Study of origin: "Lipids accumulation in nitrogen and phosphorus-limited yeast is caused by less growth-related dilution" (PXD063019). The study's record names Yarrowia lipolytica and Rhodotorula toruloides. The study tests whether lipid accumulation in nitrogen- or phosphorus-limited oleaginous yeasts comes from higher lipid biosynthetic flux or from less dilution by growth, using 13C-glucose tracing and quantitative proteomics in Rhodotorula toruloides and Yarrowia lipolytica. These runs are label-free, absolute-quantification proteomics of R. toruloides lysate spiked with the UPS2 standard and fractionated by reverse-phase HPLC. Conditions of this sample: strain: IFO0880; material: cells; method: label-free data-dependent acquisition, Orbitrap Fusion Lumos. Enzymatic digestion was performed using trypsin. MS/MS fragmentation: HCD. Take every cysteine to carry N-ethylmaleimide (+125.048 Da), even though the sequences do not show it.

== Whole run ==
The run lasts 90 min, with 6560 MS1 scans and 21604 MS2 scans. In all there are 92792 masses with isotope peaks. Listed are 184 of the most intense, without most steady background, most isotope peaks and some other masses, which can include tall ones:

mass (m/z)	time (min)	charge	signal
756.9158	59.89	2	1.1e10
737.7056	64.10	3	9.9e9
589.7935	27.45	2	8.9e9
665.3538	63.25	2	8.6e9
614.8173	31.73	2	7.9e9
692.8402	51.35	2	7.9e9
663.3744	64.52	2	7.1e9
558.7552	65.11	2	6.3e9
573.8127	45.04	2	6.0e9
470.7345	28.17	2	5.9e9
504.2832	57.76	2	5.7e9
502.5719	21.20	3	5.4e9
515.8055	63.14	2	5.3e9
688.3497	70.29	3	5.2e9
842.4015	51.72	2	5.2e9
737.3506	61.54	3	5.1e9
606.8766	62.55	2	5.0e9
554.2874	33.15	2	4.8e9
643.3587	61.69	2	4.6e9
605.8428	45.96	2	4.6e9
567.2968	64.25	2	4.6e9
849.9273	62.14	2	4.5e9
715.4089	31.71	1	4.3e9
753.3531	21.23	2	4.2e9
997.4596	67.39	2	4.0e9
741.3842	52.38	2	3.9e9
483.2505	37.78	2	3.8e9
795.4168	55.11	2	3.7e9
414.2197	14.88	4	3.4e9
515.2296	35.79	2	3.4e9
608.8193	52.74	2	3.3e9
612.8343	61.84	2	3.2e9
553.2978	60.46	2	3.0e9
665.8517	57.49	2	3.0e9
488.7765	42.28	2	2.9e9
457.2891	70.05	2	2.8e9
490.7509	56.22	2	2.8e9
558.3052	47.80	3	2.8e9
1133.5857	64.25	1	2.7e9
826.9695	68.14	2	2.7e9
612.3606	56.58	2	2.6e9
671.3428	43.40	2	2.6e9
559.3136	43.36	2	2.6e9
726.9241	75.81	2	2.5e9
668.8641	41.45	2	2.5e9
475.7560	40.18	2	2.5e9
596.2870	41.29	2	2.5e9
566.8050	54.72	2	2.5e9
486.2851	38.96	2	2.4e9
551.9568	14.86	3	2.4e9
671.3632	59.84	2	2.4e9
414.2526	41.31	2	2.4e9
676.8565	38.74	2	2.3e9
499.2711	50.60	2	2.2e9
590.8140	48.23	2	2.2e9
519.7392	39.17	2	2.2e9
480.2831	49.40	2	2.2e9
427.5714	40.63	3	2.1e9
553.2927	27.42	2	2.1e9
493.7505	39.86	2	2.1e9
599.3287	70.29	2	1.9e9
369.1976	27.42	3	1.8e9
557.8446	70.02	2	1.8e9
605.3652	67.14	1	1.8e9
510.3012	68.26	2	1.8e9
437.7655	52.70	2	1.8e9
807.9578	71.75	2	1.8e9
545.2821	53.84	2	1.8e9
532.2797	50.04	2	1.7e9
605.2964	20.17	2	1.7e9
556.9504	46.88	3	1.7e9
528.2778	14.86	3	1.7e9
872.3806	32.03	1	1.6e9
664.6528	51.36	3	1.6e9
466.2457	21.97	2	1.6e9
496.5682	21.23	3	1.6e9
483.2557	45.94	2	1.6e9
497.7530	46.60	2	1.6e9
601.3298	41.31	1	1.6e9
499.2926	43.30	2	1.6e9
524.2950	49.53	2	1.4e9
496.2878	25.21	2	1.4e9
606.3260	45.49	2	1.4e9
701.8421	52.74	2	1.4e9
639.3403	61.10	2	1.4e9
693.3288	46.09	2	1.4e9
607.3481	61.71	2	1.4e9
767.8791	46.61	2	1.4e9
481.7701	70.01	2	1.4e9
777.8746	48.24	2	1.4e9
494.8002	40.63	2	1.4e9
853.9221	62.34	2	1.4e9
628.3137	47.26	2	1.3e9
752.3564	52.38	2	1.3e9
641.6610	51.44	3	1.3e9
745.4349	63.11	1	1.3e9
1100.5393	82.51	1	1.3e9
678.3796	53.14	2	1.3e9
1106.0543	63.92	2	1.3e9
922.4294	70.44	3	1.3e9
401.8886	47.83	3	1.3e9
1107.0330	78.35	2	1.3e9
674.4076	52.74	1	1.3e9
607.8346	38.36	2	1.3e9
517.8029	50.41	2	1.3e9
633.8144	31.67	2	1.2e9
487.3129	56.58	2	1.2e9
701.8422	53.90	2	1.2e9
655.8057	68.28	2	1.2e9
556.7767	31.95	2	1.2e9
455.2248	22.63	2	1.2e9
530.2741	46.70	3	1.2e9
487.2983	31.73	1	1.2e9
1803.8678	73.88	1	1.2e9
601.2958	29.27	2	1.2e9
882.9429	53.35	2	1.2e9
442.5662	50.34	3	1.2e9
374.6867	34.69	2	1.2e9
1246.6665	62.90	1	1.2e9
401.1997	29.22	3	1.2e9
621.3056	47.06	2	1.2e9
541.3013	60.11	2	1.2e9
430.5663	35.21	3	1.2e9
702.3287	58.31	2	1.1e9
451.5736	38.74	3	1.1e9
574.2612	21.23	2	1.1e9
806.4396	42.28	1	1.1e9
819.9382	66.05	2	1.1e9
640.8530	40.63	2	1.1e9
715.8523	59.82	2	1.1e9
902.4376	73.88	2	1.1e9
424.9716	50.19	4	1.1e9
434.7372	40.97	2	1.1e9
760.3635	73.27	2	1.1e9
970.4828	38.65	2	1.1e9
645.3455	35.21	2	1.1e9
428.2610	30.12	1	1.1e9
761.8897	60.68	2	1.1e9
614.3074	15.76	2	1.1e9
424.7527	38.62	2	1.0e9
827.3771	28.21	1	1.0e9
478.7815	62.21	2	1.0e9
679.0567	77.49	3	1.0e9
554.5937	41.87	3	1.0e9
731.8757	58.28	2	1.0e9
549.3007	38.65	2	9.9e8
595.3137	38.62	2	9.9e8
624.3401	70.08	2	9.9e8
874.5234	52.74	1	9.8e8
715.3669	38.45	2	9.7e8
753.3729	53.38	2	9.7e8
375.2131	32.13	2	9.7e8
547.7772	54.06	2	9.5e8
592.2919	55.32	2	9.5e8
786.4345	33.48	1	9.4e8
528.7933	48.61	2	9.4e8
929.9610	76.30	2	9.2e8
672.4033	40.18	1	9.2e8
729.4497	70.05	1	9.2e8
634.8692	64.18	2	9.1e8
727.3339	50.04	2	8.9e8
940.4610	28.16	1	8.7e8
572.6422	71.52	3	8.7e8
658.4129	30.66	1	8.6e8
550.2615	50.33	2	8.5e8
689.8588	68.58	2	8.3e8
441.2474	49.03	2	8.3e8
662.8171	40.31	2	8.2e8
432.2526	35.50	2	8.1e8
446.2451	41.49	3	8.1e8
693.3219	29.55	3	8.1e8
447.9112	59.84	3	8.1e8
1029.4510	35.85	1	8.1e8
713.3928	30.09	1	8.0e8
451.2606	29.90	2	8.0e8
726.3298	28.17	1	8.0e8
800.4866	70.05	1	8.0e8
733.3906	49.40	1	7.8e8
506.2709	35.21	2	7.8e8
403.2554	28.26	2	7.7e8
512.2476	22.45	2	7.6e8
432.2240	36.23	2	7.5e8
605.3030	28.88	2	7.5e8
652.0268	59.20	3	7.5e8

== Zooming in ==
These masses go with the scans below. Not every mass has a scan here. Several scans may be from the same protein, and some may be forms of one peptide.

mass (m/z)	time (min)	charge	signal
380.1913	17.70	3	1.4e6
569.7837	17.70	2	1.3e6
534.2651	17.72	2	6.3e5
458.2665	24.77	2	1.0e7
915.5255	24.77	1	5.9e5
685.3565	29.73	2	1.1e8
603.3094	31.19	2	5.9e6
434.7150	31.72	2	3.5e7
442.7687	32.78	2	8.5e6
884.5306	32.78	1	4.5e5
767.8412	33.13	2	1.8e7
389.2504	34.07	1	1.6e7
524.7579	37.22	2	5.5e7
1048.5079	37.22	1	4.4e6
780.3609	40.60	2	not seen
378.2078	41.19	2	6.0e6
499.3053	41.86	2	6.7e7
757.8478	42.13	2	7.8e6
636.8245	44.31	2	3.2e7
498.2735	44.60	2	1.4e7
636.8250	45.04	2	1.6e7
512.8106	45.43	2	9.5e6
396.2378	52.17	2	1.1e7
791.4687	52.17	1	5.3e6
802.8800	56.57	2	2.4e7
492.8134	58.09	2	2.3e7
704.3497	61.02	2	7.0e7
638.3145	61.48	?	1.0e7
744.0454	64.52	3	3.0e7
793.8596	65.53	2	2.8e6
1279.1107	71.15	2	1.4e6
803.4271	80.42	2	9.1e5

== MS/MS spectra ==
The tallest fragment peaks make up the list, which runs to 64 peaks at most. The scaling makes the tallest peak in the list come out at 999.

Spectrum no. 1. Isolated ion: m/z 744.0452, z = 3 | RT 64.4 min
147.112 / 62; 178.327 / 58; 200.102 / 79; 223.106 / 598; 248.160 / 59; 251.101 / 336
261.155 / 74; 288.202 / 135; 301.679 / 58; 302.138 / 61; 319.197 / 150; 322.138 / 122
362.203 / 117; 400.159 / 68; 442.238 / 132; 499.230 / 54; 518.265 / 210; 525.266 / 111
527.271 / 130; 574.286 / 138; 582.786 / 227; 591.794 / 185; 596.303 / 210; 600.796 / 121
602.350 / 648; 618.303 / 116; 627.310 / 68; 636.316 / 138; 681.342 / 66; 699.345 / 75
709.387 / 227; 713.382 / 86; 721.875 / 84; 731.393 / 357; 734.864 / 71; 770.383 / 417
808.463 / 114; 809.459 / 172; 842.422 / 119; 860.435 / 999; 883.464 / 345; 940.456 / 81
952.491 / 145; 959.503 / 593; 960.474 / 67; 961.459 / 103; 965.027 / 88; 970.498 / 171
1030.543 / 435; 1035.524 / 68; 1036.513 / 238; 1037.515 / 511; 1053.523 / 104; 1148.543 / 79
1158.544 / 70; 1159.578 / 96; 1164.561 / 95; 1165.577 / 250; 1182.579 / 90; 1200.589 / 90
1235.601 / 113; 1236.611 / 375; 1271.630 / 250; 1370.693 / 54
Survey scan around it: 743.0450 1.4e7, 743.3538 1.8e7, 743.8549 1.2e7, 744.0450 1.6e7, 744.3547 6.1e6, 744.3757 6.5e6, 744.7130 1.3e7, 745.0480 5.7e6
Fragment assignments:
  860.44 y_8
  602.35 y_6
  959.50 y_9
  1030.54 y_10
  770.38 b_7
  731.39 y_7
  883.46 b_8
  1271.63 b_12
  591.79 b_11-H2O 2+
  970.50 b_9
  319.20 y_3
  952.49 b_9-H2O
  636.32 b_12 2+
  442.24 b_8 2+
  527.27 b_10-H2O 2+
  600.80 b_11 2+
  842.42 y_8-H2O
  1159.58 y_11
  1200.59 b_11
  1182.58 b_11-H2O
  713.38 y_7-H2O
  721.88 y_14-H2O 2+
  699.35 b_6
  400.16 b_3
  627.31 b_12-H2O 2+
  147.11 y_1
  248.16 y_2
  301.68 y_6 2+
  1370.69 b_13
  499.23 b_4
Sequence: FDHVSLALSTEAVEEPSVATK (0.99)
Protein: Methyltransferase type 11 (AAT19DRAFT_15273, A0A2T0A711)

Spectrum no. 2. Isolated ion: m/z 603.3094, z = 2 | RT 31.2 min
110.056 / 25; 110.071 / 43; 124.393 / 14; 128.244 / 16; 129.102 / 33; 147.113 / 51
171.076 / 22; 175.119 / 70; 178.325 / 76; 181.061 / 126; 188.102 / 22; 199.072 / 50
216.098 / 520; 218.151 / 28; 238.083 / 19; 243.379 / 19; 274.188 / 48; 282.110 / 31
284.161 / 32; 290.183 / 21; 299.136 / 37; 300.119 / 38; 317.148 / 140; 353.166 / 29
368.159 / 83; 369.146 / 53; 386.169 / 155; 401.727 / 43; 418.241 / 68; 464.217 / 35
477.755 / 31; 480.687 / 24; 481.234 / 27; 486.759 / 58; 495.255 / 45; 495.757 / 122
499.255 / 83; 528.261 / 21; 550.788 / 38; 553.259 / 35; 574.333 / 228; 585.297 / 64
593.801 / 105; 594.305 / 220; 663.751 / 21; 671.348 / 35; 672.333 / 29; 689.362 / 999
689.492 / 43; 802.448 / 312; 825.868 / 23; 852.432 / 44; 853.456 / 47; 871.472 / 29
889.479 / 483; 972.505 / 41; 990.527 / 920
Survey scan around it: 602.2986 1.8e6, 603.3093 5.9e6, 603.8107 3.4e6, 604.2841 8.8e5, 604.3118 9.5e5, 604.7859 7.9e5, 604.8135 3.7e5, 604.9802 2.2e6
Fragment assignments:
  689.36 y_7
  990.53 y_10
  216.10 b_2
  889.48 y_9
  802.45 y_8
  574.33 y_6
  594.31 precursor-H2O 2+
  386.17 b_4-H2O
  317.15 b_3
  499.26 b_5-H2O
  175.12 y_1
  418.24 y_4
  486.76 y_10-H2O 2+
  199.07 b_2-NH3
  274.19 y_2
  401.73 y_8 2+
  972.51 y_10-H2O
  550.79 y_11-H2O 2+
  300.12 b_3-NH3
  299.14 b_3-H2O
  671.35 y_7-H2O
  871.47 y_9-H2O
  672.33 y_7-NH3
  188.10 a_2
Sequence: SQTSIN[Deamidated]GVGSVR (0.99)
Protein: BY PROTMAP: gi|472581657|gb|EMS19380.1| cell division control protein Cdc25 [Rhodosporidium toruloides NP11] gi|647398380|emb|CDR42239.1| RHTO0S06e11364g1_1 [Rhodosporidium toruloides] (FGENESH: predicted gene_3.636, A0A0K3C9C3)

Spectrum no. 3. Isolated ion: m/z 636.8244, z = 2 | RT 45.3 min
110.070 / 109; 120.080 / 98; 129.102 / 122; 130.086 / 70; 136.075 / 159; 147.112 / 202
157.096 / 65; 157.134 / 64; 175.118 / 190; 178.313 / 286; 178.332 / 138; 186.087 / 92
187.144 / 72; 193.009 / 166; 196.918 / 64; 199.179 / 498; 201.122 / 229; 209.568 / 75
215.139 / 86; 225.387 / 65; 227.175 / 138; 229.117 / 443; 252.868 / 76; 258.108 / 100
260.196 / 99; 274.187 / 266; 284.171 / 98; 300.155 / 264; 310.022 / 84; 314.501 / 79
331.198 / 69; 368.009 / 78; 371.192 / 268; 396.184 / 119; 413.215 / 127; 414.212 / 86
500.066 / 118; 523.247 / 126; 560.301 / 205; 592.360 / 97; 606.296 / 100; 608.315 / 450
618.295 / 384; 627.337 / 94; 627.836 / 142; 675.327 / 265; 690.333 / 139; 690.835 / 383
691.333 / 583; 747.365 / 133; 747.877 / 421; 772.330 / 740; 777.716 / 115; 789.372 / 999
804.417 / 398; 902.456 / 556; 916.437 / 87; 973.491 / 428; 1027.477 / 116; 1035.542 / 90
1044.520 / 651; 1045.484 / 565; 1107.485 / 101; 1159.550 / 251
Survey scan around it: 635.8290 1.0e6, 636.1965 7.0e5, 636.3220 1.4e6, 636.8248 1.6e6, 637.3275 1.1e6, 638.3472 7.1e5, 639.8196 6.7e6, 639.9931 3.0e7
Fragment assignments:
  789.37 y_7
  1044.52 y_10
  902.46 y_8
  229.12 b_2
  973.49 y_9
  371.19 b_4
  675.33 y_6
  300.16 b_3
  1159.55 y_11
  201.12 a_2
  560.30 y_5
  147.11 y_1
  129.10 y_1-H2O
  258.11 DAA internal
  260.20 y_2
  130.09 y_1-NH3
Sequence: LDAALNDANDLK (0.99)
Protein: Kinesin-like protein (FGENESH: predicted gene_3.616, A0A0K3C9B0)

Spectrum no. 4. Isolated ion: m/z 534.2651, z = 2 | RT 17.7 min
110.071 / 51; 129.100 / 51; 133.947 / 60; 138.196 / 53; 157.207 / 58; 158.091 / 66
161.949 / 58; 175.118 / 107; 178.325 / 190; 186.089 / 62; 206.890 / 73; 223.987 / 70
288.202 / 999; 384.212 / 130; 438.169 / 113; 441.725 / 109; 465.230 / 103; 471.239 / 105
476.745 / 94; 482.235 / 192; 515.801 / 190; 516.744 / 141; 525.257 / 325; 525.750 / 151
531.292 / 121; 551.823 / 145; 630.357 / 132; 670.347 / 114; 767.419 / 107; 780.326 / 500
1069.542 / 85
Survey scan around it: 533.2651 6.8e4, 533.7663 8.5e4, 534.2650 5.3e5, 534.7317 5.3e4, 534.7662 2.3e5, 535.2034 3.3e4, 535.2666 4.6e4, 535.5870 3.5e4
Fragment assignments:
  288.20 y_2
  780.33 b_7
  525.26 precursor-H2O 2+
  525.75 precursor-NH3 2+
  630.36 y_5
  384.21 y_6 2+
  531.29 y_4
  438.17 b_4
  441.73 y_7 2+
  767.42 y_6
  175.12 y_1
  158.09 a_2
  186.09 b_2
  110.07 Imm-H
Sequence: NADHVQDIR (0.99)
Protein: Kinesin-like protein (FGENESH: predicted gene_3.616, A0A0K3C9B0)

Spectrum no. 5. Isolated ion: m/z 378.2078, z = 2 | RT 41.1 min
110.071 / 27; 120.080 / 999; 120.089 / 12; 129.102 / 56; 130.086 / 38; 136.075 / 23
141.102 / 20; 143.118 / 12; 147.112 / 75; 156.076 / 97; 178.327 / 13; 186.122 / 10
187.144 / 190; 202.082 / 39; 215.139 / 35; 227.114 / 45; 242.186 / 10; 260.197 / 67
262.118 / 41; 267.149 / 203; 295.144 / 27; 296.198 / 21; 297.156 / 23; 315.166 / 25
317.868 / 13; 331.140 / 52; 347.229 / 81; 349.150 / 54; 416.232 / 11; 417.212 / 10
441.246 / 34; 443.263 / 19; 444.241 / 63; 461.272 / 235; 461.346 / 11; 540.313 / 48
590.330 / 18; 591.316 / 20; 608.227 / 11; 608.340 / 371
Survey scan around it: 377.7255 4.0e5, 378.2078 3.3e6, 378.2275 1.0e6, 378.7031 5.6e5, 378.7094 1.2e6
Fragment assignments: nothing assigned
Sequence: unknown

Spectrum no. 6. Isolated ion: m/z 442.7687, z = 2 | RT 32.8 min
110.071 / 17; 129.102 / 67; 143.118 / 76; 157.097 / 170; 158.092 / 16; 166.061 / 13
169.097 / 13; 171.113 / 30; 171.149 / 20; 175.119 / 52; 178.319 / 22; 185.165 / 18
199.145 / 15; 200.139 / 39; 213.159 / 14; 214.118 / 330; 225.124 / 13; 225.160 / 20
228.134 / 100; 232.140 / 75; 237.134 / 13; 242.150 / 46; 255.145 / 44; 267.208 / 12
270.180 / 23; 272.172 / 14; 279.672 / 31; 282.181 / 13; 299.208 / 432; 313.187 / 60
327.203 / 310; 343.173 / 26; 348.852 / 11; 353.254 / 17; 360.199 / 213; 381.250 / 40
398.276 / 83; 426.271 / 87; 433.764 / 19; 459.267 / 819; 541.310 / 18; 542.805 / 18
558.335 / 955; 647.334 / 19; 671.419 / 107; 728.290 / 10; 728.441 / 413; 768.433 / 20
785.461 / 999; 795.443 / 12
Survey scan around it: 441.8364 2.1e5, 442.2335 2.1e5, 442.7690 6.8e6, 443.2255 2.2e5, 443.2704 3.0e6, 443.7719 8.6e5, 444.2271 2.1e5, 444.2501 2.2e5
Fragment assignments:
  785.46 y_8
  558.34 y_5
  459.27 y_4
  299.21 a_4
  728.44 y_7
  214.12 b_3
  327.20 b_4
  360.20 y_3
  157.10 b_2
  671.42 y_6
  228.13 VQ internal
  426.27 b_5
  398.28 a_5
  143.12 GL-CO internal
  232.14 y_2
  129.10 a_2
  175.12 y_1
  200.14 VQ-CO internal
  279.67 y_5 2+
  171.11 GL internal
  343.17 y_3-NH3
  270.18 GLV internal
  171.15 VV-CO internal
  768.43 y_8-NH3
  433.76 precursor-H2O 2+
  185.17 LV-CO internal
  541.31 y_5-NH3
  158.09 y_1-NH3
  199.15 VV internal
  213.16 LV internal
Sequence: VGGLVVQGR (0.99)
Protein: Glycosyl transferase (FGENESH: predicted gene_5.516, A0A0K3CF00)

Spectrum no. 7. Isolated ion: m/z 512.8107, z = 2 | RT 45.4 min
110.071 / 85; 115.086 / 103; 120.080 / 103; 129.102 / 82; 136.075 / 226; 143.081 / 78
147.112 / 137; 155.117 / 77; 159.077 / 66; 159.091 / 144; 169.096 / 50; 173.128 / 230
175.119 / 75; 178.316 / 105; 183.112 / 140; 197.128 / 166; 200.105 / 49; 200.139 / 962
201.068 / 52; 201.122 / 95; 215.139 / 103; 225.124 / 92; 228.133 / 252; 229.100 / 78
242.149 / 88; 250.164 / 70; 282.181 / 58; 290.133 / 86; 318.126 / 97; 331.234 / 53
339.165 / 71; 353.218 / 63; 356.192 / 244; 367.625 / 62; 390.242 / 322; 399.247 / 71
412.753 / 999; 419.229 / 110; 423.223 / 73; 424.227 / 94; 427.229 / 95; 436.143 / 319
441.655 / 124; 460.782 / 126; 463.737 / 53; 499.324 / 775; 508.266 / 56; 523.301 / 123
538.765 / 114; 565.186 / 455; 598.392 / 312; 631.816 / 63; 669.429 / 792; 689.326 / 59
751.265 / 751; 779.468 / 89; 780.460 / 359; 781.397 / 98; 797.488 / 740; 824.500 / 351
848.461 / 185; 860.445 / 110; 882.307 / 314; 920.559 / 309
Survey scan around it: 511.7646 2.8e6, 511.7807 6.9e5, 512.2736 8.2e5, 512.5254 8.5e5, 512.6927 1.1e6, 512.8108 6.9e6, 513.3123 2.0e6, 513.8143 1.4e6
Fragment assignments:
  200.14 a_2
  669.43 y_7
  499.32 y_5
  797.49 y_8
  780.46 y_8-NH3
  598.39 y_6
  228.13 b_2
  356.19 b_3
  147.11 y_1
  427.23 b_4
  201.12 y_2-NH3
  129.10 y_1-H2O
  339.17 b_3-NH3
  399.25 y_8 2+
  250.16 y_5 2+
  353.22 PAIA internal
  282.18 PAI internal
  331.23 y_3
Sequence: NLQAVPAIAK (0.99)
Protein: BY PROTMAP: gi|472581657|gb|EMS19380.1| cell division control protein Cdc25 [Rhodosporidium toruloides NP11] gi|647398380|emb|CDR42239.1| RHTO0S06e11364g1_1 [Rhodosporidium toruloides] (FGENESH: predicted gene_3.636, A0A0K3C9C3)

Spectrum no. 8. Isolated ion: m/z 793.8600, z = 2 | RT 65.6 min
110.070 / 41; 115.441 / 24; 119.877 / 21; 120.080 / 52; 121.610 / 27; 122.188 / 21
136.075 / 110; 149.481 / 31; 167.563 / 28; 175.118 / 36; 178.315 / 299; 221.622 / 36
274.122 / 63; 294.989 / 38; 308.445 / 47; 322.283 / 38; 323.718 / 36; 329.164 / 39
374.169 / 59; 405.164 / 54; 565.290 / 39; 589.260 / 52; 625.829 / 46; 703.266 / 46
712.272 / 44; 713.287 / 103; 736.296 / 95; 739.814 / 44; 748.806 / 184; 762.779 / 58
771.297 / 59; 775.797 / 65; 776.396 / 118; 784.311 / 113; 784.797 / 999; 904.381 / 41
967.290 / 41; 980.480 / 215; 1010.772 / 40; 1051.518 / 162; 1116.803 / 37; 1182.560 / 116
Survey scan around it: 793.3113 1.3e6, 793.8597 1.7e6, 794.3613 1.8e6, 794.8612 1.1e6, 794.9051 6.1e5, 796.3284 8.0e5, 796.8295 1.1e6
Fragment assignments:
  980.48 y_10
  1051.52 y_11
  776.40 y_8
  1182.56 y_12
  274.12 b_3
  374.17 y_3-NH3
  405.16 b_4
  120.08 Imm-F
  175.12 y_1
Sequence: MAAMMAGFSAGGLSER (0.90)
Protein: Kinesin-like protein (FGENESH: predicted gene_3.616, A0A0K3C9B0)

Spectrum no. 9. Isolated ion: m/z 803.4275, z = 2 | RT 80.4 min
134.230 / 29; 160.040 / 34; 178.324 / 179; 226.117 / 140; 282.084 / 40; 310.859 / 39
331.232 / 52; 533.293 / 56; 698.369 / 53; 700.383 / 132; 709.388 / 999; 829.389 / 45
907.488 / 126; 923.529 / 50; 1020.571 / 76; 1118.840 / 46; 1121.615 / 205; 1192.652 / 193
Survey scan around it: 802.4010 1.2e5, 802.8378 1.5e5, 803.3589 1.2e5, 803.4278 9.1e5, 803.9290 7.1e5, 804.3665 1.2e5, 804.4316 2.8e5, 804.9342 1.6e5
Fragment assignments:
  709.39 y_13 2+
  1121.62 y_10
  1192.65 y_11
  226.12 PQ internal
  700.38 y_13-H2O 2+
  907.49 y_8
  1020.57 y_9
  533.29 y_5
  331.23 y_3
Sequence: TSPQATINFLSDAIK (0.99)
Protein: Putative hydrolase (FGENESH: predicted gene_7.496, A0A0K3CIC8)

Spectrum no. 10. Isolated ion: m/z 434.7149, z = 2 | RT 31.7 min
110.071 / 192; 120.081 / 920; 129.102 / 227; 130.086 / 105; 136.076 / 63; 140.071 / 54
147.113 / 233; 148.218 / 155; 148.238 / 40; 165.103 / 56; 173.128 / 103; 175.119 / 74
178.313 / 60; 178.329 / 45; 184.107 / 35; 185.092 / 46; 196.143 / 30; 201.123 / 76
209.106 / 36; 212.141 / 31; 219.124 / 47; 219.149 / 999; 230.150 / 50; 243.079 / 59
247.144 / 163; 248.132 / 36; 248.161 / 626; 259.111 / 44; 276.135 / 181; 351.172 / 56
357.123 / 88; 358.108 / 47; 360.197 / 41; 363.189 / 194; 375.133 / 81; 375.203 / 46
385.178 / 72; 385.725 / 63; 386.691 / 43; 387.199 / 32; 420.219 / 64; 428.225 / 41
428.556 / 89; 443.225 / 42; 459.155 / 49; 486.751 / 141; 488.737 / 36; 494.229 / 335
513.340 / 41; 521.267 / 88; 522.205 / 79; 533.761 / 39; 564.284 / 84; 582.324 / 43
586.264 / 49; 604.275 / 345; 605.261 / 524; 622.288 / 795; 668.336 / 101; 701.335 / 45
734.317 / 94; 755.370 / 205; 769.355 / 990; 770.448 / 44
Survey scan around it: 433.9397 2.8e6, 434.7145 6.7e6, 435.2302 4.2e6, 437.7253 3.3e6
Fragment assignments:
  219.15 a_2
  769.36 y_6
  120.08 Imm-F
  622.29 y_5
  248.16 y_2
  605.26 y_5-NH3
  604.28 y_5-H2O
  494.23 y_4
  147.11 y_1
  129.10 y_1-H2O
  363.19 y_3
  276.14 FQ internal
  247.14 b_2
  130.09 y_1-NH3
  375.13 QMD internal
  522.21 FQMD internal
  385.18 y_6 2+
  230.15 y_2-H2O
  375.20 b_3
Sequence: VFQMDTK (0.99)
Protein: Kinesin-like protein (FGENESH: predicted gene_3.616, A0A0K3C9B0)
Another precursor seems to contribute: LSFTGSTR (2+), giving y_1 175.12, b_2 201.12, y_4 420.22, y_5 521.27, y_6 668.34, y_7 755.37

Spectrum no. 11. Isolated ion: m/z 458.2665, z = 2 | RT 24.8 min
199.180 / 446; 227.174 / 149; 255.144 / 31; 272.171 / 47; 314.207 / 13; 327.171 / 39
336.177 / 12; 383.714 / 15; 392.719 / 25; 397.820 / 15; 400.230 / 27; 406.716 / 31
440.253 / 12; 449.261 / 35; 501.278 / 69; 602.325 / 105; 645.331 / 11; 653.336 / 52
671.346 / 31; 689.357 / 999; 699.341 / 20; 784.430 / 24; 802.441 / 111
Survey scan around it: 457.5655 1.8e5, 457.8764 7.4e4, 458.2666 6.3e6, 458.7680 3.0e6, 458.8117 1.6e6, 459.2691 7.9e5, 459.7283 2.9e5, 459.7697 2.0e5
Fragment assignments:
  689.36 y_6
  199.18 a_2
  227.17 b_2
  802.44 y_7
  602.33 y_5
  501.28 y_4
  272.17 y_2
  449.26 precursor-H2O 2+
  671.35 y_6-H2O
  255.14 y_2-NH3
  400.23 y_3
  392.72 y_7-H2O 2+
  784.43 y_7-H2O
  314.21 b_3
  336.18 y_6-H2O 2+
Sequence: LLSTTQPR (0.99)
Protein: Methyltransferase type 11 (AAT19DRAFT_15273, A0A2T0A711)

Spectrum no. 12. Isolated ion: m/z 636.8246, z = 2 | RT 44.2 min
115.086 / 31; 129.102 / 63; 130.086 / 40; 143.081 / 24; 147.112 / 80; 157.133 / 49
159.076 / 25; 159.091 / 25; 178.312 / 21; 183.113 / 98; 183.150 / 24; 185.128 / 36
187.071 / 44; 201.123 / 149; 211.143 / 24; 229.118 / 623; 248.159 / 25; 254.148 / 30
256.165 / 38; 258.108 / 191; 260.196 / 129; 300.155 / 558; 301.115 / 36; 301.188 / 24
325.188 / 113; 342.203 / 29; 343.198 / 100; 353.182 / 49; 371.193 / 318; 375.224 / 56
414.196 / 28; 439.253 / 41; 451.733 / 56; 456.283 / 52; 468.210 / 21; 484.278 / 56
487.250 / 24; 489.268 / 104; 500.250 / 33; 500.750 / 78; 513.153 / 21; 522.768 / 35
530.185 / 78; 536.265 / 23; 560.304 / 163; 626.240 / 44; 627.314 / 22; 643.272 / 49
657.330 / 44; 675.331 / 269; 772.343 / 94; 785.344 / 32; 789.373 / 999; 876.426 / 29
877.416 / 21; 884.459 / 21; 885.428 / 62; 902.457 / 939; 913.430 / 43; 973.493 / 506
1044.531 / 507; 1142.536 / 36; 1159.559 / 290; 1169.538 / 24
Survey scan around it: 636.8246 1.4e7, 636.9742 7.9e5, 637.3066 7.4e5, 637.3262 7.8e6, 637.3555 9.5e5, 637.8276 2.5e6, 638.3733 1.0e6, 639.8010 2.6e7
Same precursor as scan 3. Shared peaks include scan 3's y_2, y_5, y_6, y_7, y_8, y_9, y_10 and y_11.
Fragment assignments:
  789.37 y_7
  902.46 y_8
  229.12 b_2
  300.16 b_3
  1044.53 y_10
  973.49 y_9
  371.19 b_4
  1159.56 y_11
  675.33 y_6
  258.11 DAA internal
  560.30 y_5
  201.12 a_2
  260.20 y_2
  489.27 y_4
  343.20 a_4
  772.34 y_7-NH3
  147.11 y_1
  129.10 y_1-H2O
  885.43 y_8-NH3
  484.28 b_5
  375.22 y_3
  451.73 y_8 2+
  456.28 a_5
  157.13 AL-CO internal
  353.18 b_4-H2O
  187.07 DA internal
  130.09 y_1-NH3
  256.17 AAL internal
  301.12 NDA internal
  185.13 AL internal
  1142.54 y_11-NH3
  522.77 y_10 2+
  115.09 AA-CO internal
  414.20 ALND internal
  159.08 DA-CO internal
  487.25 y_9 2+
  143.08 AA internal
Sequence: LDAALNDANDLK (0.99)
Protein: Kinesin-like protein (FGENESH: predicted gene_3.616, A0A0K3C9B0)

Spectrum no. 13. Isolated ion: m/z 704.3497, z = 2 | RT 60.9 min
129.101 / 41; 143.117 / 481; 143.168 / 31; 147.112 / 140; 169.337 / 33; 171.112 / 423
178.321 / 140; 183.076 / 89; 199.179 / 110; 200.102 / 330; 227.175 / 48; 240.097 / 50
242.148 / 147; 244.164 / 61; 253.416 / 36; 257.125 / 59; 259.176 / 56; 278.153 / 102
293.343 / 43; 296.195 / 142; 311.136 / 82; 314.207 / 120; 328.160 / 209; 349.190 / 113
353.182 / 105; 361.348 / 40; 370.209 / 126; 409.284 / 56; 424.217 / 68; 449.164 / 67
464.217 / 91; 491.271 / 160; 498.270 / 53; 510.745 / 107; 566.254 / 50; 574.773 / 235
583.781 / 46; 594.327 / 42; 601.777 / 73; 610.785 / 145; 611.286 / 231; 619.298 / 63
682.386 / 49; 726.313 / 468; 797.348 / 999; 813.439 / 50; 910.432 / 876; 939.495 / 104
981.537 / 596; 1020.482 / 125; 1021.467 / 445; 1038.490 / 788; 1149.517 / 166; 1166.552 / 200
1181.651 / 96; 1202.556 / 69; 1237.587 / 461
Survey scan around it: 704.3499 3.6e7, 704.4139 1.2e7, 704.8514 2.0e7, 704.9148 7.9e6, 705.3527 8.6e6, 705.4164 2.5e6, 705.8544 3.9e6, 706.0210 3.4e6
Fragment assignments:
  797.35 y_7
  910.43 y_8
  1038.49 y_9
  143.12 a_2
  726.31 y_6
  1237.59 y_11
  1021.47 y_9-NH3
  171.11 b_2
  200.10 AQ internal
  574.77 y_10-H2O 2+
  611.29 y_5
  328.16 AQQ internal
  1166.55 y_10
  1149.52 y_10-NH3
  242.15 b_3
  610.79 y_11-NH3 2+
  147.11 y_1
  370.21 b_4
  1020.48 y_9-H2O
  349.19 y_3
  510.75 y_9-H2O 2+
  353.18 b_4-NH3
  278.15 y_2
  464.22 y_4
  449.16 ADFD internal
  619.30 y_11 2+
  257.13 QQ internal
  498.27 b_5
  682.39 b_7
  583.78 y_10 2+
  594.33 b_6-NH3
  129.10 y_1-H2O
Sequence: AVAQQLADFDAMK (0.99)
Protein: Kinesin-like protein (FGENESH: predicted gene_3.616, A0A0K3C9B0)

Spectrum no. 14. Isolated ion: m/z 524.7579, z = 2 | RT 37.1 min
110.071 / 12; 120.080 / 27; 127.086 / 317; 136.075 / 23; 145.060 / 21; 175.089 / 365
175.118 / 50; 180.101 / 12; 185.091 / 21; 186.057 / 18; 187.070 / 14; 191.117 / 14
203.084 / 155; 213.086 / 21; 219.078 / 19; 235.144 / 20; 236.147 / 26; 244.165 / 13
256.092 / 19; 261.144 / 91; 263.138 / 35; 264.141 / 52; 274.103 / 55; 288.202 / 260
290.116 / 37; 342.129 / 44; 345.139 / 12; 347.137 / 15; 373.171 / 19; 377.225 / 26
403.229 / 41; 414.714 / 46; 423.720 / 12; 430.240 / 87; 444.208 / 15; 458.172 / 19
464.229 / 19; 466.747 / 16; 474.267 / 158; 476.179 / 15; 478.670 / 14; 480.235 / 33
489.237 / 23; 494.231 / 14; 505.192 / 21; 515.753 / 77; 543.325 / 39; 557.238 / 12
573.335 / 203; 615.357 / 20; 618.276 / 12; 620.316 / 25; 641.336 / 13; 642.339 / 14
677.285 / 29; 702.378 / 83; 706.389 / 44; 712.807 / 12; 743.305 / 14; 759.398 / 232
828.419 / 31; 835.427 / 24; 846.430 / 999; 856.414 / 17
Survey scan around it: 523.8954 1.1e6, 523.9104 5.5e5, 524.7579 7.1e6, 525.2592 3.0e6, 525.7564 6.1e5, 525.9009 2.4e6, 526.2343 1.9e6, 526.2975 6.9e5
Fragment assignments:
  846.43 y_8
  175.09 a_2
  288.20 y_2
  759.40 y_7
  573.34 y_5
  474.27 y_4
  203.08 b_2
  702.38 y_6
  515.75 precursor-H2O 2+
  274.10 SGE internal
  175.12 y_1
  414.71 y_8-H2O 2+
  403.23 y_3
  290.12 b_3
  480.24 y_9-H2O 2+
  828.42 y_8-H2O
  489.24 y_9 2+
  145.06 SG internal
  373.17 SGEV internal
  458.17 b_5-H2O
  256.09 SGE-H2O internal
  219.08 MS internal
  476.18 b_5
  347.14 b_4
  743.31 b_8-H2O
  187.07 GE internal
  557.24 b_6-H2O
  423.72 y_8 2+
Sequence: AMSGEVADLR (0.99)
Protein: Kinesin-like protein (FGENESH: predicted gene_3.616, A0A0K3C9B0)
Another precursor seems to contribute: DPEYLPASR (2+), giving b_2 213.09, b_3 342.13, y_4 430.24, b_4 505.19, y_5 543.33, b_5 618.28, y_6 706.39, y_7 835.43

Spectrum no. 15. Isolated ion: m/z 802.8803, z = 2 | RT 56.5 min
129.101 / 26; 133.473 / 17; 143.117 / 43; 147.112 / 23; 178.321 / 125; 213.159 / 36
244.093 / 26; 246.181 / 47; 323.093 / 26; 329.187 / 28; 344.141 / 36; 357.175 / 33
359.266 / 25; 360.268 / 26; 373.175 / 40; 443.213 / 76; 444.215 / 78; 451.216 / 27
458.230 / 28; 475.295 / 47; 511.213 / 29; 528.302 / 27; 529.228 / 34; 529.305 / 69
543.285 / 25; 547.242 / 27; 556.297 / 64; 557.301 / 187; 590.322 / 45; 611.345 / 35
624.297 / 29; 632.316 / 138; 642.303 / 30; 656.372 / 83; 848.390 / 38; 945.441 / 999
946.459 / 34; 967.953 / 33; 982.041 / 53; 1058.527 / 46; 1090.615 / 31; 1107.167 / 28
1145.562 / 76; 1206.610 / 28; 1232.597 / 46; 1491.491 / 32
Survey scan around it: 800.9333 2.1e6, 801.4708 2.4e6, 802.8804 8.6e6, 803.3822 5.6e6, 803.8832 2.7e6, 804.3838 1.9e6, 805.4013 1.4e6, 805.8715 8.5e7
Fragment assignments:
  945.44 y_8
  632.32 y_5
  1145.56 y_10
  1058.53 y_9
  1232.60 y_11
  143.12 a_2
  373.18 b_4
  848.39 y_7
  529.23 b_6-H2O
  642.30 b_7-H2O
  547.24 b_6
Sequence: GLDSSSIPSEPWSSR (0.90)
Protein: Methyltransferase type 11 (AAT19DRAFT_15273, A0A2T0A711)

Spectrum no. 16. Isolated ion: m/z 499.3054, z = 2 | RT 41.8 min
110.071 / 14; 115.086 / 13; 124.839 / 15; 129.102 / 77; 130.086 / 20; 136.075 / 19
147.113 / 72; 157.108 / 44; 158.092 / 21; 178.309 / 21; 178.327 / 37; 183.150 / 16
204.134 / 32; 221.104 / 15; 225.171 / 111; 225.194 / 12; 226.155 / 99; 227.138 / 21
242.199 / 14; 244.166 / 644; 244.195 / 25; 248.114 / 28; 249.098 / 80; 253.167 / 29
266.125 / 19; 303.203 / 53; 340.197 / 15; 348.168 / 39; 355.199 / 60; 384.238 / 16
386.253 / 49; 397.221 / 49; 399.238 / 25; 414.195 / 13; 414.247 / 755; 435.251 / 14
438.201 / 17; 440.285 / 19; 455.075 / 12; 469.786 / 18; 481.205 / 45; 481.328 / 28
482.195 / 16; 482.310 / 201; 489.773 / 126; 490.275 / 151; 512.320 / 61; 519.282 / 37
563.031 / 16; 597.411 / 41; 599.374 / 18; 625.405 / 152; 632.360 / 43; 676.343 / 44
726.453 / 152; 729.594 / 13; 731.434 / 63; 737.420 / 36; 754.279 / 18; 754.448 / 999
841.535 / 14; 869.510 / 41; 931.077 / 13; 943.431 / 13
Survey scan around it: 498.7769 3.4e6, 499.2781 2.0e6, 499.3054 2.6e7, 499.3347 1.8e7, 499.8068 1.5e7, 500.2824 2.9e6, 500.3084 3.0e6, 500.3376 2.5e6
Fragment assignments:
  754.45 b_6
  244.17 y_2
  625.41 b_5
  726.45 a_6
  226.16 y_2-H2O
  129.10 y_1-H2O
  147.11 y_1
  512.32 b_4
  355.20 y_3-H2O
  597.41 a_5
  737.42 b_6-NH3
  253.17 b_2-NH3
  399.24 b_3
  227.14 y_2-NH3
  130.09 y_1-NH3
  599.37 y_5
  242.20 a_2
Sequence: RIELLEPK (0.99)
Protein: Glycosyl transferase (FGENESH: predicted gene_5.516, A0A0K3CF00)

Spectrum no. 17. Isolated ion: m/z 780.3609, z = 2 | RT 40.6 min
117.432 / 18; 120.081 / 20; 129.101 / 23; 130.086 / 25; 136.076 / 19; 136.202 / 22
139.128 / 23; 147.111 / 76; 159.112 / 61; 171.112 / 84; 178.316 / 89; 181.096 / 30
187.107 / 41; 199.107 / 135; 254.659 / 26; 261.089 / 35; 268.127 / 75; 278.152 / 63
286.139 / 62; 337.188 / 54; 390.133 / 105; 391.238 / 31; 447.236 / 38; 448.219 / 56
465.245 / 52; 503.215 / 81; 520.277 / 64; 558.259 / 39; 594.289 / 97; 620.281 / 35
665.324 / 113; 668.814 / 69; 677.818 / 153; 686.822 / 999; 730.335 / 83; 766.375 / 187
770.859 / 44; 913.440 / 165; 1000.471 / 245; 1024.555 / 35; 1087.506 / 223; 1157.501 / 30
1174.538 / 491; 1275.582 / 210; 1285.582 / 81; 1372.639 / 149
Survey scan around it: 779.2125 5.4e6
Fragment assignments: nothing assigned
Sequence: unknown

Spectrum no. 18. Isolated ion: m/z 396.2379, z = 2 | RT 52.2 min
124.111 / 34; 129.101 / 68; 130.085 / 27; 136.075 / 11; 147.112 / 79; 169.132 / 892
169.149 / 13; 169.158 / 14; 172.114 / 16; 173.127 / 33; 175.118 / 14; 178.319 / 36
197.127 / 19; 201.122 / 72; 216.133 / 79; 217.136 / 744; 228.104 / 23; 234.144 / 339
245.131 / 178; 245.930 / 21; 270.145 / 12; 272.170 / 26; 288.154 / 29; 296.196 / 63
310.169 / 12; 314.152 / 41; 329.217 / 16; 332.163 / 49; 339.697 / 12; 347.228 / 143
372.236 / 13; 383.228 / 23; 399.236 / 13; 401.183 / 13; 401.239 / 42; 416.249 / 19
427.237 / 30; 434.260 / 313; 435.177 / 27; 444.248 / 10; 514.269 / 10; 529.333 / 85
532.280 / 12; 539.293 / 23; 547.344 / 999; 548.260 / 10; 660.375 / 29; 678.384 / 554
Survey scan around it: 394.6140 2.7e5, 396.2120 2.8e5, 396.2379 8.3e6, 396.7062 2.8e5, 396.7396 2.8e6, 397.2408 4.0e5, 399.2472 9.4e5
Fragment assignments:
  547.34 y_5
  217.14 a_2
  678.38 y_6
  234.14 y_2
  434.26 y_4
  245.13 b_2
  347.23 y_3
  529.33 y_5-H2O
  147.11 y_1
  216.13 y_2-H2O
  201.12 LS internal
  129.10 y_1-H2O
  332.16 MLS internal
  401.24 LSLS internal
  314.15 MLS-H2O internal
  173.13 LS-CO internal
  427.24 b_4-H2O
  288.15 SLS internal
  660.38 y_6-H2O
  130.09 y_1-NH3
  416.25 y_4-H2O
  329.22 y_3-H2O
  270.15 SLS-H2O internal
  339.70 y_6 2+
Sequence: LMLSLSK (0.98)
Protein: Methyltransferase type 11 (AAT19DRAFT_15273, A0A2T0A711)

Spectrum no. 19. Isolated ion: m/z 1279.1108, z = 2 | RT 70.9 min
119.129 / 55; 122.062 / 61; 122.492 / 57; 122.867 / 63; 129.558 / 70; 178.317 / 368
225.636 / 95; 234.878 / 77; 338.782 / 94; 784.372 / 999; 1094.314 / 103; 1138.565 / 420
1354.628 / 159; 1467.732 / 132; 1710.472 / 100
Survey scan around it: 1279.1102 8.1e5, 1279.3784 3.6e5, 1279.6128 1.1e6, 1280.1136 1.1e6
Fragment assignments:
  784.37 y_7
  1138.57 y_11
  1354.63 y_13
  1467.73 y_14
Sequence: SSVSNNSSVEVLDTPSGLPPGWDGR (0.60)
Protein: BY PROTMAP: gi|472581657|gb|EMS19380.1| cell division control protein Cdc25 [Rhodosporidium toruloides NP11] gi|647398380|emb|CDR42239.1| RHTO0S06e11364g1_1 [Rhodosporidium toruloides] (FGENESH: predicted gene_3.636, A0A0K3C9C3), if the peptide is right

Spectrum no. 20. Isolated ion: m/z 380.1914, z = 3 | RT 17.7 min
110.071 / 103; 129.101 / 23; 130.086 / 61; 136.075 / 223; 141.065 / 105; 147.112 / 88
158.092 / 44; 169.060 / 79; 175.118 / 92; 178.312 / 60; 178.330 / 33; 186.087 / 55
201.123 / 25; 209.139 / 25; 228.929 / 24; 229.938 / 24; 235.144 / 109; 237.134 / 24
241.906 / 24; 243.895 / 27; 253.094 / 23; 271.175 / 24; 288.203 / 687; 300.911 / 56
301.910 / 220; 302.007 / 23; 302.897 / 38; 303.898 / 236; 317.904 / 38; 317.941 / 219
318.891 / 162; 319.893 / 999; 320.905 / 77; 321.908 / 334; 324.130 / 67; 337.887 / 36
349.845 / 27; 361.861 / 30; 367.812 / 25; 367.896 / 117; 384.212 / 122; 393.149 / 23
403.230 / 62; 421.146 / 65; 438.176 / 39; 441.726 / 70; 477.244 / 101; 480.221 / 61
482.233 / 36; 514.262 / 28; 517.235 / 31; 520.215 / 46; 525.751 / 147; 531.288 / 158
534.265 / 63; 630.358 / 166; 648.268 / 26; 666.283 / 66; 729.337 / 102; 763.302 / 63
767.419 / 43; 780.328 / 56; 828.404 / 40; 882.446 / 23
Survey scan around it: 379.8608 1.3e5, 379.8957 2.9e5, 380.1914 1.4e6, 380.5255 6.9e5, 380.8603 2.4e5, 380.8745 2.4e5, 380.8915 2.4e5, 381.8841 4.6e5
Against scan 4, this peptide measures about 71.04 Da heavier. The two peak together, so the shorter may have broken off the longer in the ion source. Shared peaks include that scan's y_1, y_2, y_4, y_5, y_6, y_6 2+ and y_7 2+.
Fragment assignments:
  288.20 y_2
  630.36 y_5
  531.29 y_4
  525.75 y_9-NH3 2+
  384.21 y_6 2+
  110.07 Imm-H
  477.24 y_8 2+
  175.12 y_1
  169.06 b_2-NH3
  441.73 y_7 2+
  324.13 ADH internal
  534.27 y_9 2+
  403.23 y_3
  480.22 DHVQ internal
  186.09 b_2
  158.09 a_2
  767.42 y_6
  438.18 NADH internal
  514.26 y_4-NH3
  271.18 y_2-NH3
  882.45 y_7
Sequence: ANADHVQDIR (0.99)
Protein: Kinesin-like protein (FGENESH: predicted gene_3.616, A0A0K3C9B0)

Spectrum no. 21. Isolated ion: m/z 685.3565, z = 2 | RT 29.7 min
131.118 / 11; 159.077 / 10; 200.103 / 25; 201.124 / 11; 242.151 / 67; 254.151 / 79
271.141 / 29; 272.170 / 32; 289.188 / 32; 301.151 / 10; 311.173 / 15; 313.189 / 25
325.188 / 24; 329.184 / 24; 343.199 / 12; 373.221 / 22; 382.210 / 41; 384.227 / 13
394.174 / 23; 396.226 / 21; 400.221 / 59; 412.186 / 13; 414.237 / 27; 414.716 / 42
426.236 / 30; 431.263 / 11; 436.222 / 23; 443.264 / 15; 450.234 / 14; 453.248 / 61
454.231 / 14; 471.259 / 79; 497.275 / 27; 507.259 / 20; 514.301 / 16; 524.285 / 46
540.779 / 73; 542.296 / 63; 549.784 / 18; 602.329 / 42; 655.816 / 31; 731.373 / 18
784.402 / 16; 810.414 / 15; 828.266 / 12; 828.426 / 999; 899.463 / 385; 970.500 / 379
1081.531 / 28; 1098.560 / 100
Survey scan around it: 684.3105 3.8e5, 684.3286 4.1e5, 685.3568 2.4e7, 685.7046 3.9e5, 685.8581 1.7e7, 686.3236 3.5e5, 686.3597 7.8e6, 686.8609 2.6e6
Fragment assignments:
  828.43 y_7
  899.46 y_8
  970.50 y_9
  471.26 b_5
  254.15 b_3-H2O
  540.78 y_10-H2O 2+
  242.15 LQ internal
  542.30 b_6
  453.25 b_5-H2O
  400.22 b_4
  524.29 b_6-H2O
  414.72 y_7 2+
  602.33 y_5
  382.21 b_4-H2O
  272.17 y_2
  271.14 QAA internal
  1081.53 b_11-NH3
  313.19 LQA internal
  200.10 QA internal
  329.18 SLQ internal
  373.22 y_3
  549.78 y_10 2+
  731.37 y_6
  514.30 a_6
  311.17 SLQ-H2O internal
  443.26 a_5
  810.41 y_7-H2O
  454.23 b_5-NH3
  450.23 y_8 2+
  384.23 LQAA internal
  201.12 SL internal
  159.08 b_2
Sequence: ASLQAAPETQTPR (0.99)
Protein: BY PROTMAP: gi|472585696|gb|EMS23247.1| pH signal transduction protein [Rhodosporidium toruloides NP11] gi|647400617|emb|CDR46256.1| RHTO0S12e02124g1_1 [Rhodosporidium toruloides] (FGENESH: predicted gene_14.190, A0A0K3CMB2)

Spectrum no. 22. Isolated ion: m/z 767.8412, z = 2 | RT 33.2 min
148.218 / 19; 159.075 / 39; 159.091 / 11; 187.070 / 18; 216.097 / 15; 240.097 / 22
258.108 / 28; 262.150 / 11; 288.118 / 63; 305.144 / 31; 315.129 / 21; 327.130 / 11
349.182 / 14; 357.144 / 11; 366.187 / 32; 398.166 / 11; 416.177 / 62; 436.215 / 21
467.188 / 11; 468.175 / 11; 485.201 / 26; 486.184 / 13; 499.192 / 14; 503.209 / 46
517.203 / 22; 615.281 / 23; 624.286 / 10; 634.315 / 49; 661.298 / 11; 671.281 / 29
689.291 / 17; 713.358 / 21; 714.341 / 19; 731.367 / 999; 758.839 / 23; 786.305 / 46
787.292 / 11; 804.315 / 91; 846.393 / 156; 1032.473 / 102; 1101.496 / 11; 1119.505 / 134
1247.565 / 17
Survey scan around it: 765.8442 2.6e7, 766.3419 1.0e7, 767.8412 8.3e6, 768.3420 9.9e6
Fragment assignments:
  731.37 y_7
  846.39 y_8
  1119.51 y_10
  1032.47 y_9
  804.32 b_7
  288.12 b_3
  416.18 b_4
  634.32 y_6
  503.21 b_5
  786.31 b_7-H2O
  159.08 b_2
  366.19 y_7 2+
  671.28 b_6-H2O
  258.11 EQ internal
  485.20 b_5-H2O
  615.28 y_11-H2O 2+
  758.84 precursor-H2O 2+
  240.10 EQ-H2O internal
  517.20 QSWD internal
  436.22 y_4
  713.36 y_7-H2O
  315.13 GEQ internal
  714.34 y_7-NH3
  187.07 GE internal
  1247.57 y_11
  689.29 b_6
  216.10 QS internal
  349.18 y_3
  486.18 b_5-NH3
  1101.50 y_10-H2O
  262.15 y_2
  398.17 b_4-H2O
  787.29 b_7-NH3
  159.09 Imm-W
  661.30 a_6
  624.29 y_11 2+
Sequence: TGEQSWDPPTSSSR (0.99)
Protein: BY PROTMAP: gi|472581657|gb|EMS19380.1| cell division control protein Cdc25 [Rhodosporidium toruloides NP11] gi|647398380|emb|CDR42239.1| RHTO0S06e11364g1_1 [Rhodosporidium toruloides] (FGENESH: predicted gene_3.636, A0A0K3C9C3)

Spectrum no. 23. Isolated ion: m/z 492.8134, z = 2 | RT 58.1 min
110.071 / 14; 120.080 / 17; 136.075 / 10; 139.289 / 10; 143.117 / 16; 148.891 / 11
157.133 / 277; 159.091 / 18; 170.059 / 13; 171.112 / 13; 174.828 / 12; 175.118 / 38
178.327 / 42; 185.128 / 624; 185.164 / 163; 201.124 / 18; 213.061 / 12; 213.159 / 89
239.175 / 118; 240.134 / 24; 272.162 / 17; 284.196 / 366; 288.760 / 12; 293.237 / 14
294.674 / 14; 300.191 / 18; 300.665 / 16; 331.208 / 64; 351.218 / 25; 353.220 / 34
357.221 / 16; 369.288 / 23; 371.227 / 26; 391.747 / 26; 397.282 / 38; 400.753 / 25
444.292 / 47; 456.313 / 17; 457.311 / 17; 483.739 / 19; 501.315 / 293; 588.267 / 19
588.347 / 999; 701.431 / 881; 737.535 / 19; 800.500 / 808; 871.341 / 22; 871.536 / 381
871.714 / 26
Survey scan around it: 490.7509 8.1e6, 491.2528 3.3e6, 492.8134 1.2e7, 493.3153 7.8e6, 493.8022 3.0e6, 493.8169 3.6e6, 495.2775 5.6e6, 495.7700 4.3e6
Fragment assignments:
  588.35 y_6
  701.43 y_7
  800.50 y_8
  185.13 b_2
  871.54 y_9
  284.20 b_3
  501.32 y_5
  157.13 a_2
  185.16 VI-CO internal
  213.16 VI internal
  331.21 y_3
  444.29 y_4
  397.28 b_4
  175.12 y_1
  391.75 y_8-H2O 2+
  371.23 AVIS internal
  400.75 y_8 2+
  351.22 y_7 2+
  369.29 a_4
  300.19 VIS internal
  201.12 IS internal
  143.12 AV-CO internal
  294.67 y_6 2+
  171.11 AV internal
Sequence: IAVISGIGVR (0.99)
Protein: Elongator complex protein 3 (AAT19DRAFT_15189, A0A2T0A6H5)

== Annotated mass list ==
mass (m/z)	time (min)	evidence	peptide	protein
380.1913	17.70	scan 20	ANADHVQDIR	Kinesin-like protein (A0A0K3C9B0)
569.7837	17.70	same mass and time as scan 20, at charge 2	ANADHVQDIR	Kinesin-like protein (A0A0K3C9B0)
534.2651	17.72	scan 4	NADHVQDIR	Kinesin-like protein (A0A0K3C9B0)
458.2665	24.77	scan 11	LLSTTQPR	Methyltransferase type 11 (A0A2T0A711)
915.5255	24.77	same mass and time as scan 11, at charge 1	LLSTTQPR	Methyltransferase type 11 (A0A2T0A711)
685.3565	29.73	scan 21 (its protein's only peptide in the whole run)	ASLQAAPETQTPR	BY PROTMAP: gi|472585696|gb|EMS23247.1| pH signal transduction protein [Rhodosporidium toruloides NP11] gi|647400617|emb|CDR46256.1| RHTO0S12e02124g1_1 [Rhodosporidium toruloides] (A0A0K3CMB2) (rests on one peptide)
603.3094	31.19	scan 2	SQTSIN[Deamidated]GVGSVR	BY PROTMAP: gi|472581657|gb|EMS19380.1| cell division control protein Cdc25 [Rhodosporidium toruloides NP11] gi|647398380|emb|CDR42239.1| RHTO0S06e11364g1_1 [Rhodosporidium toruloides] (A0A0K3C9C3)
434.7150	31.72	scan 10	VFQMDTK	Kinesin-like protein (A0A0K3C9B0)
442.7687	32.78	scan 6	VGGLVVQGR	Glycosyl transferase (A0A0K3CF00)
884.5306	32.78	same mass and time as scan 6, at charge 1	VGGLVVQGR	Glycosyl transferase (A0A0K3CF00)
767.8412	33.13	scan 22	TGEQSWDPPTSSSR	BY PROTMAP: gi|472581657|gb|EMS19380.1| cell division control protein Cdc25 [Rhodosporidium toruloides NP11] gi|647398380|emb|CDR42239.1| RHTO0S06e11364g1_1 [Rhodosporidium toruloides] (A0A0K3C9C3)
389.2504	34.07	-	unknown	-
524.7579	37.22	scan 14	AMSGEVADLR	Kinesin-like protein (A0A0K3C9B0)
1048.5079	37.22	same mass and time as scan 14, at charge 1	AMSGEVADLR	Kinesin-like protein (A0A0K3C9B0)
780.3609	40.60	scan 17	unknown	-
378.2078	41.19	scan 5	unknown	-
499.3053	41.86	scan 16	RIELLEPK	Glycosyl transferase (A0A0K3CF00)
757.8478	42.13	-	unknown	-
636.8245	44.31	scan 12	LDAALNDANDLK	Kinesin-like protein (A0A0K3C9B0)
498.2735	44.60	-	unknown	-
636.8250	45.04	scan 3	LDAALNDANDLK	Kinesin-like protein (A0A0K3C9B0)
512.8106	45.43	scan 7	NLQAVPAIAK	BY PROTMAP: gi|472581657|gb|EMS19380.1| cell division control protein Cdc25 [Rhodosporidium toruloides NP11] gi|647398380|emb|CDR42239.1| RHTO0S06e11364g1_1 [Rhodosporidium toruloides] (A0A0K3C9C3)
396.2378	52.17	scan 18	LMLSLSK	Methyltransferase type 11 (A0A2T0A711)
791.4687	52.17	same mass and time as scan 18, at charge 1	LMLSLSK	Methyltransferase type 11 (A0A2T0A711)
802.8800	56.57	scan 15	GLDSSSIPSEPWSSR	Methyltransferase type 11 (A0A2T0A711)
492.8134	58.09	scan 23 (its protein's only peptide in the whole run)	IAVISGIGVR	Elongator complex protein 3 (A0A2T0A6H5) (rests on one peptide)
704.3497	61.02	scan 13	AVAQQLADFDAMK	Kinesin-like protein (A0A0K3C9B0)
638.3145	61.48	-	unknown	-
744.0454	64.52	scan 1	FDHVSLALSTEAVEEPSVATK	Methyltransferase type 11 (A0A2T0A711)
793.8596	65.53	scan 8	MAAMMAGFSAGGLSER	Kinesin-like protein (A0A0K3C9B0)
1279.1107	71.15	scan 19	SSVSNNSSVEVLDTPSGLPPGWDGR (uncertain)	BY PROTMAP: gi|472581657|gb|EMS19380.1| cell division control protein Cdc25 [Rhodosporidium toruloides NP11] gi|647398380|emb|CDR42239.1| RHTO0S06e11364g1_1 [Rhodosporidium toruloides] (A0A0K3C9C3), if the peptide is right
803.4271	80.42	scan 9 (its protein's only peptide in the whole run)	TSPQATINFLSDAIK	Putative hydrolase (A0A0K3CIC8) (rests on one peptide)

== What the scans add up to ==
- Scans 1, 11, 15 and 18: 4 peptides of Methyltransferase type 11 (AAT19DRAFT_15273, A0A2T0A711). These scans cover residues 257-264, 749-763, 966-986 and 988-994 of its 1344 residues.
- Scans 2, 7 and 22: 3 peptides of BY PROTMAP: gi|472581657|gb|EMS19380.1| cell division control protein Cdc25 [Rhodosporidium toruloides NP11] gi|647398380|emb|CDR42239.1| RHTO0S06e11364g1_1 [Rhodosporidium toruloides] (FGENESH: predicted gene_3.636, A0A0K3C9C3). These scans cover residues 280-293, 945-956 and 1433-1442 of its 1489 residues. Scan 19 may belong here too.
- Scans 3, 4, 8, 10, 12, 13, 14 and 20: 7 peptides of Kinesin-like protein (FGENESH: predicted gene_3.616, A0A0K3C9B0). These scans cover residues 60-66, 506-515, 576-591, 680-689, 700-711 and 768-780 of its 951 residues.
- Scans 6 and 16: 2 peptides of Glycosyl transferase (FGENESH: predicted gene_5.516, A0A0K3CF00). These scans cover residues 66-73 and 326-334 of its 336 residues.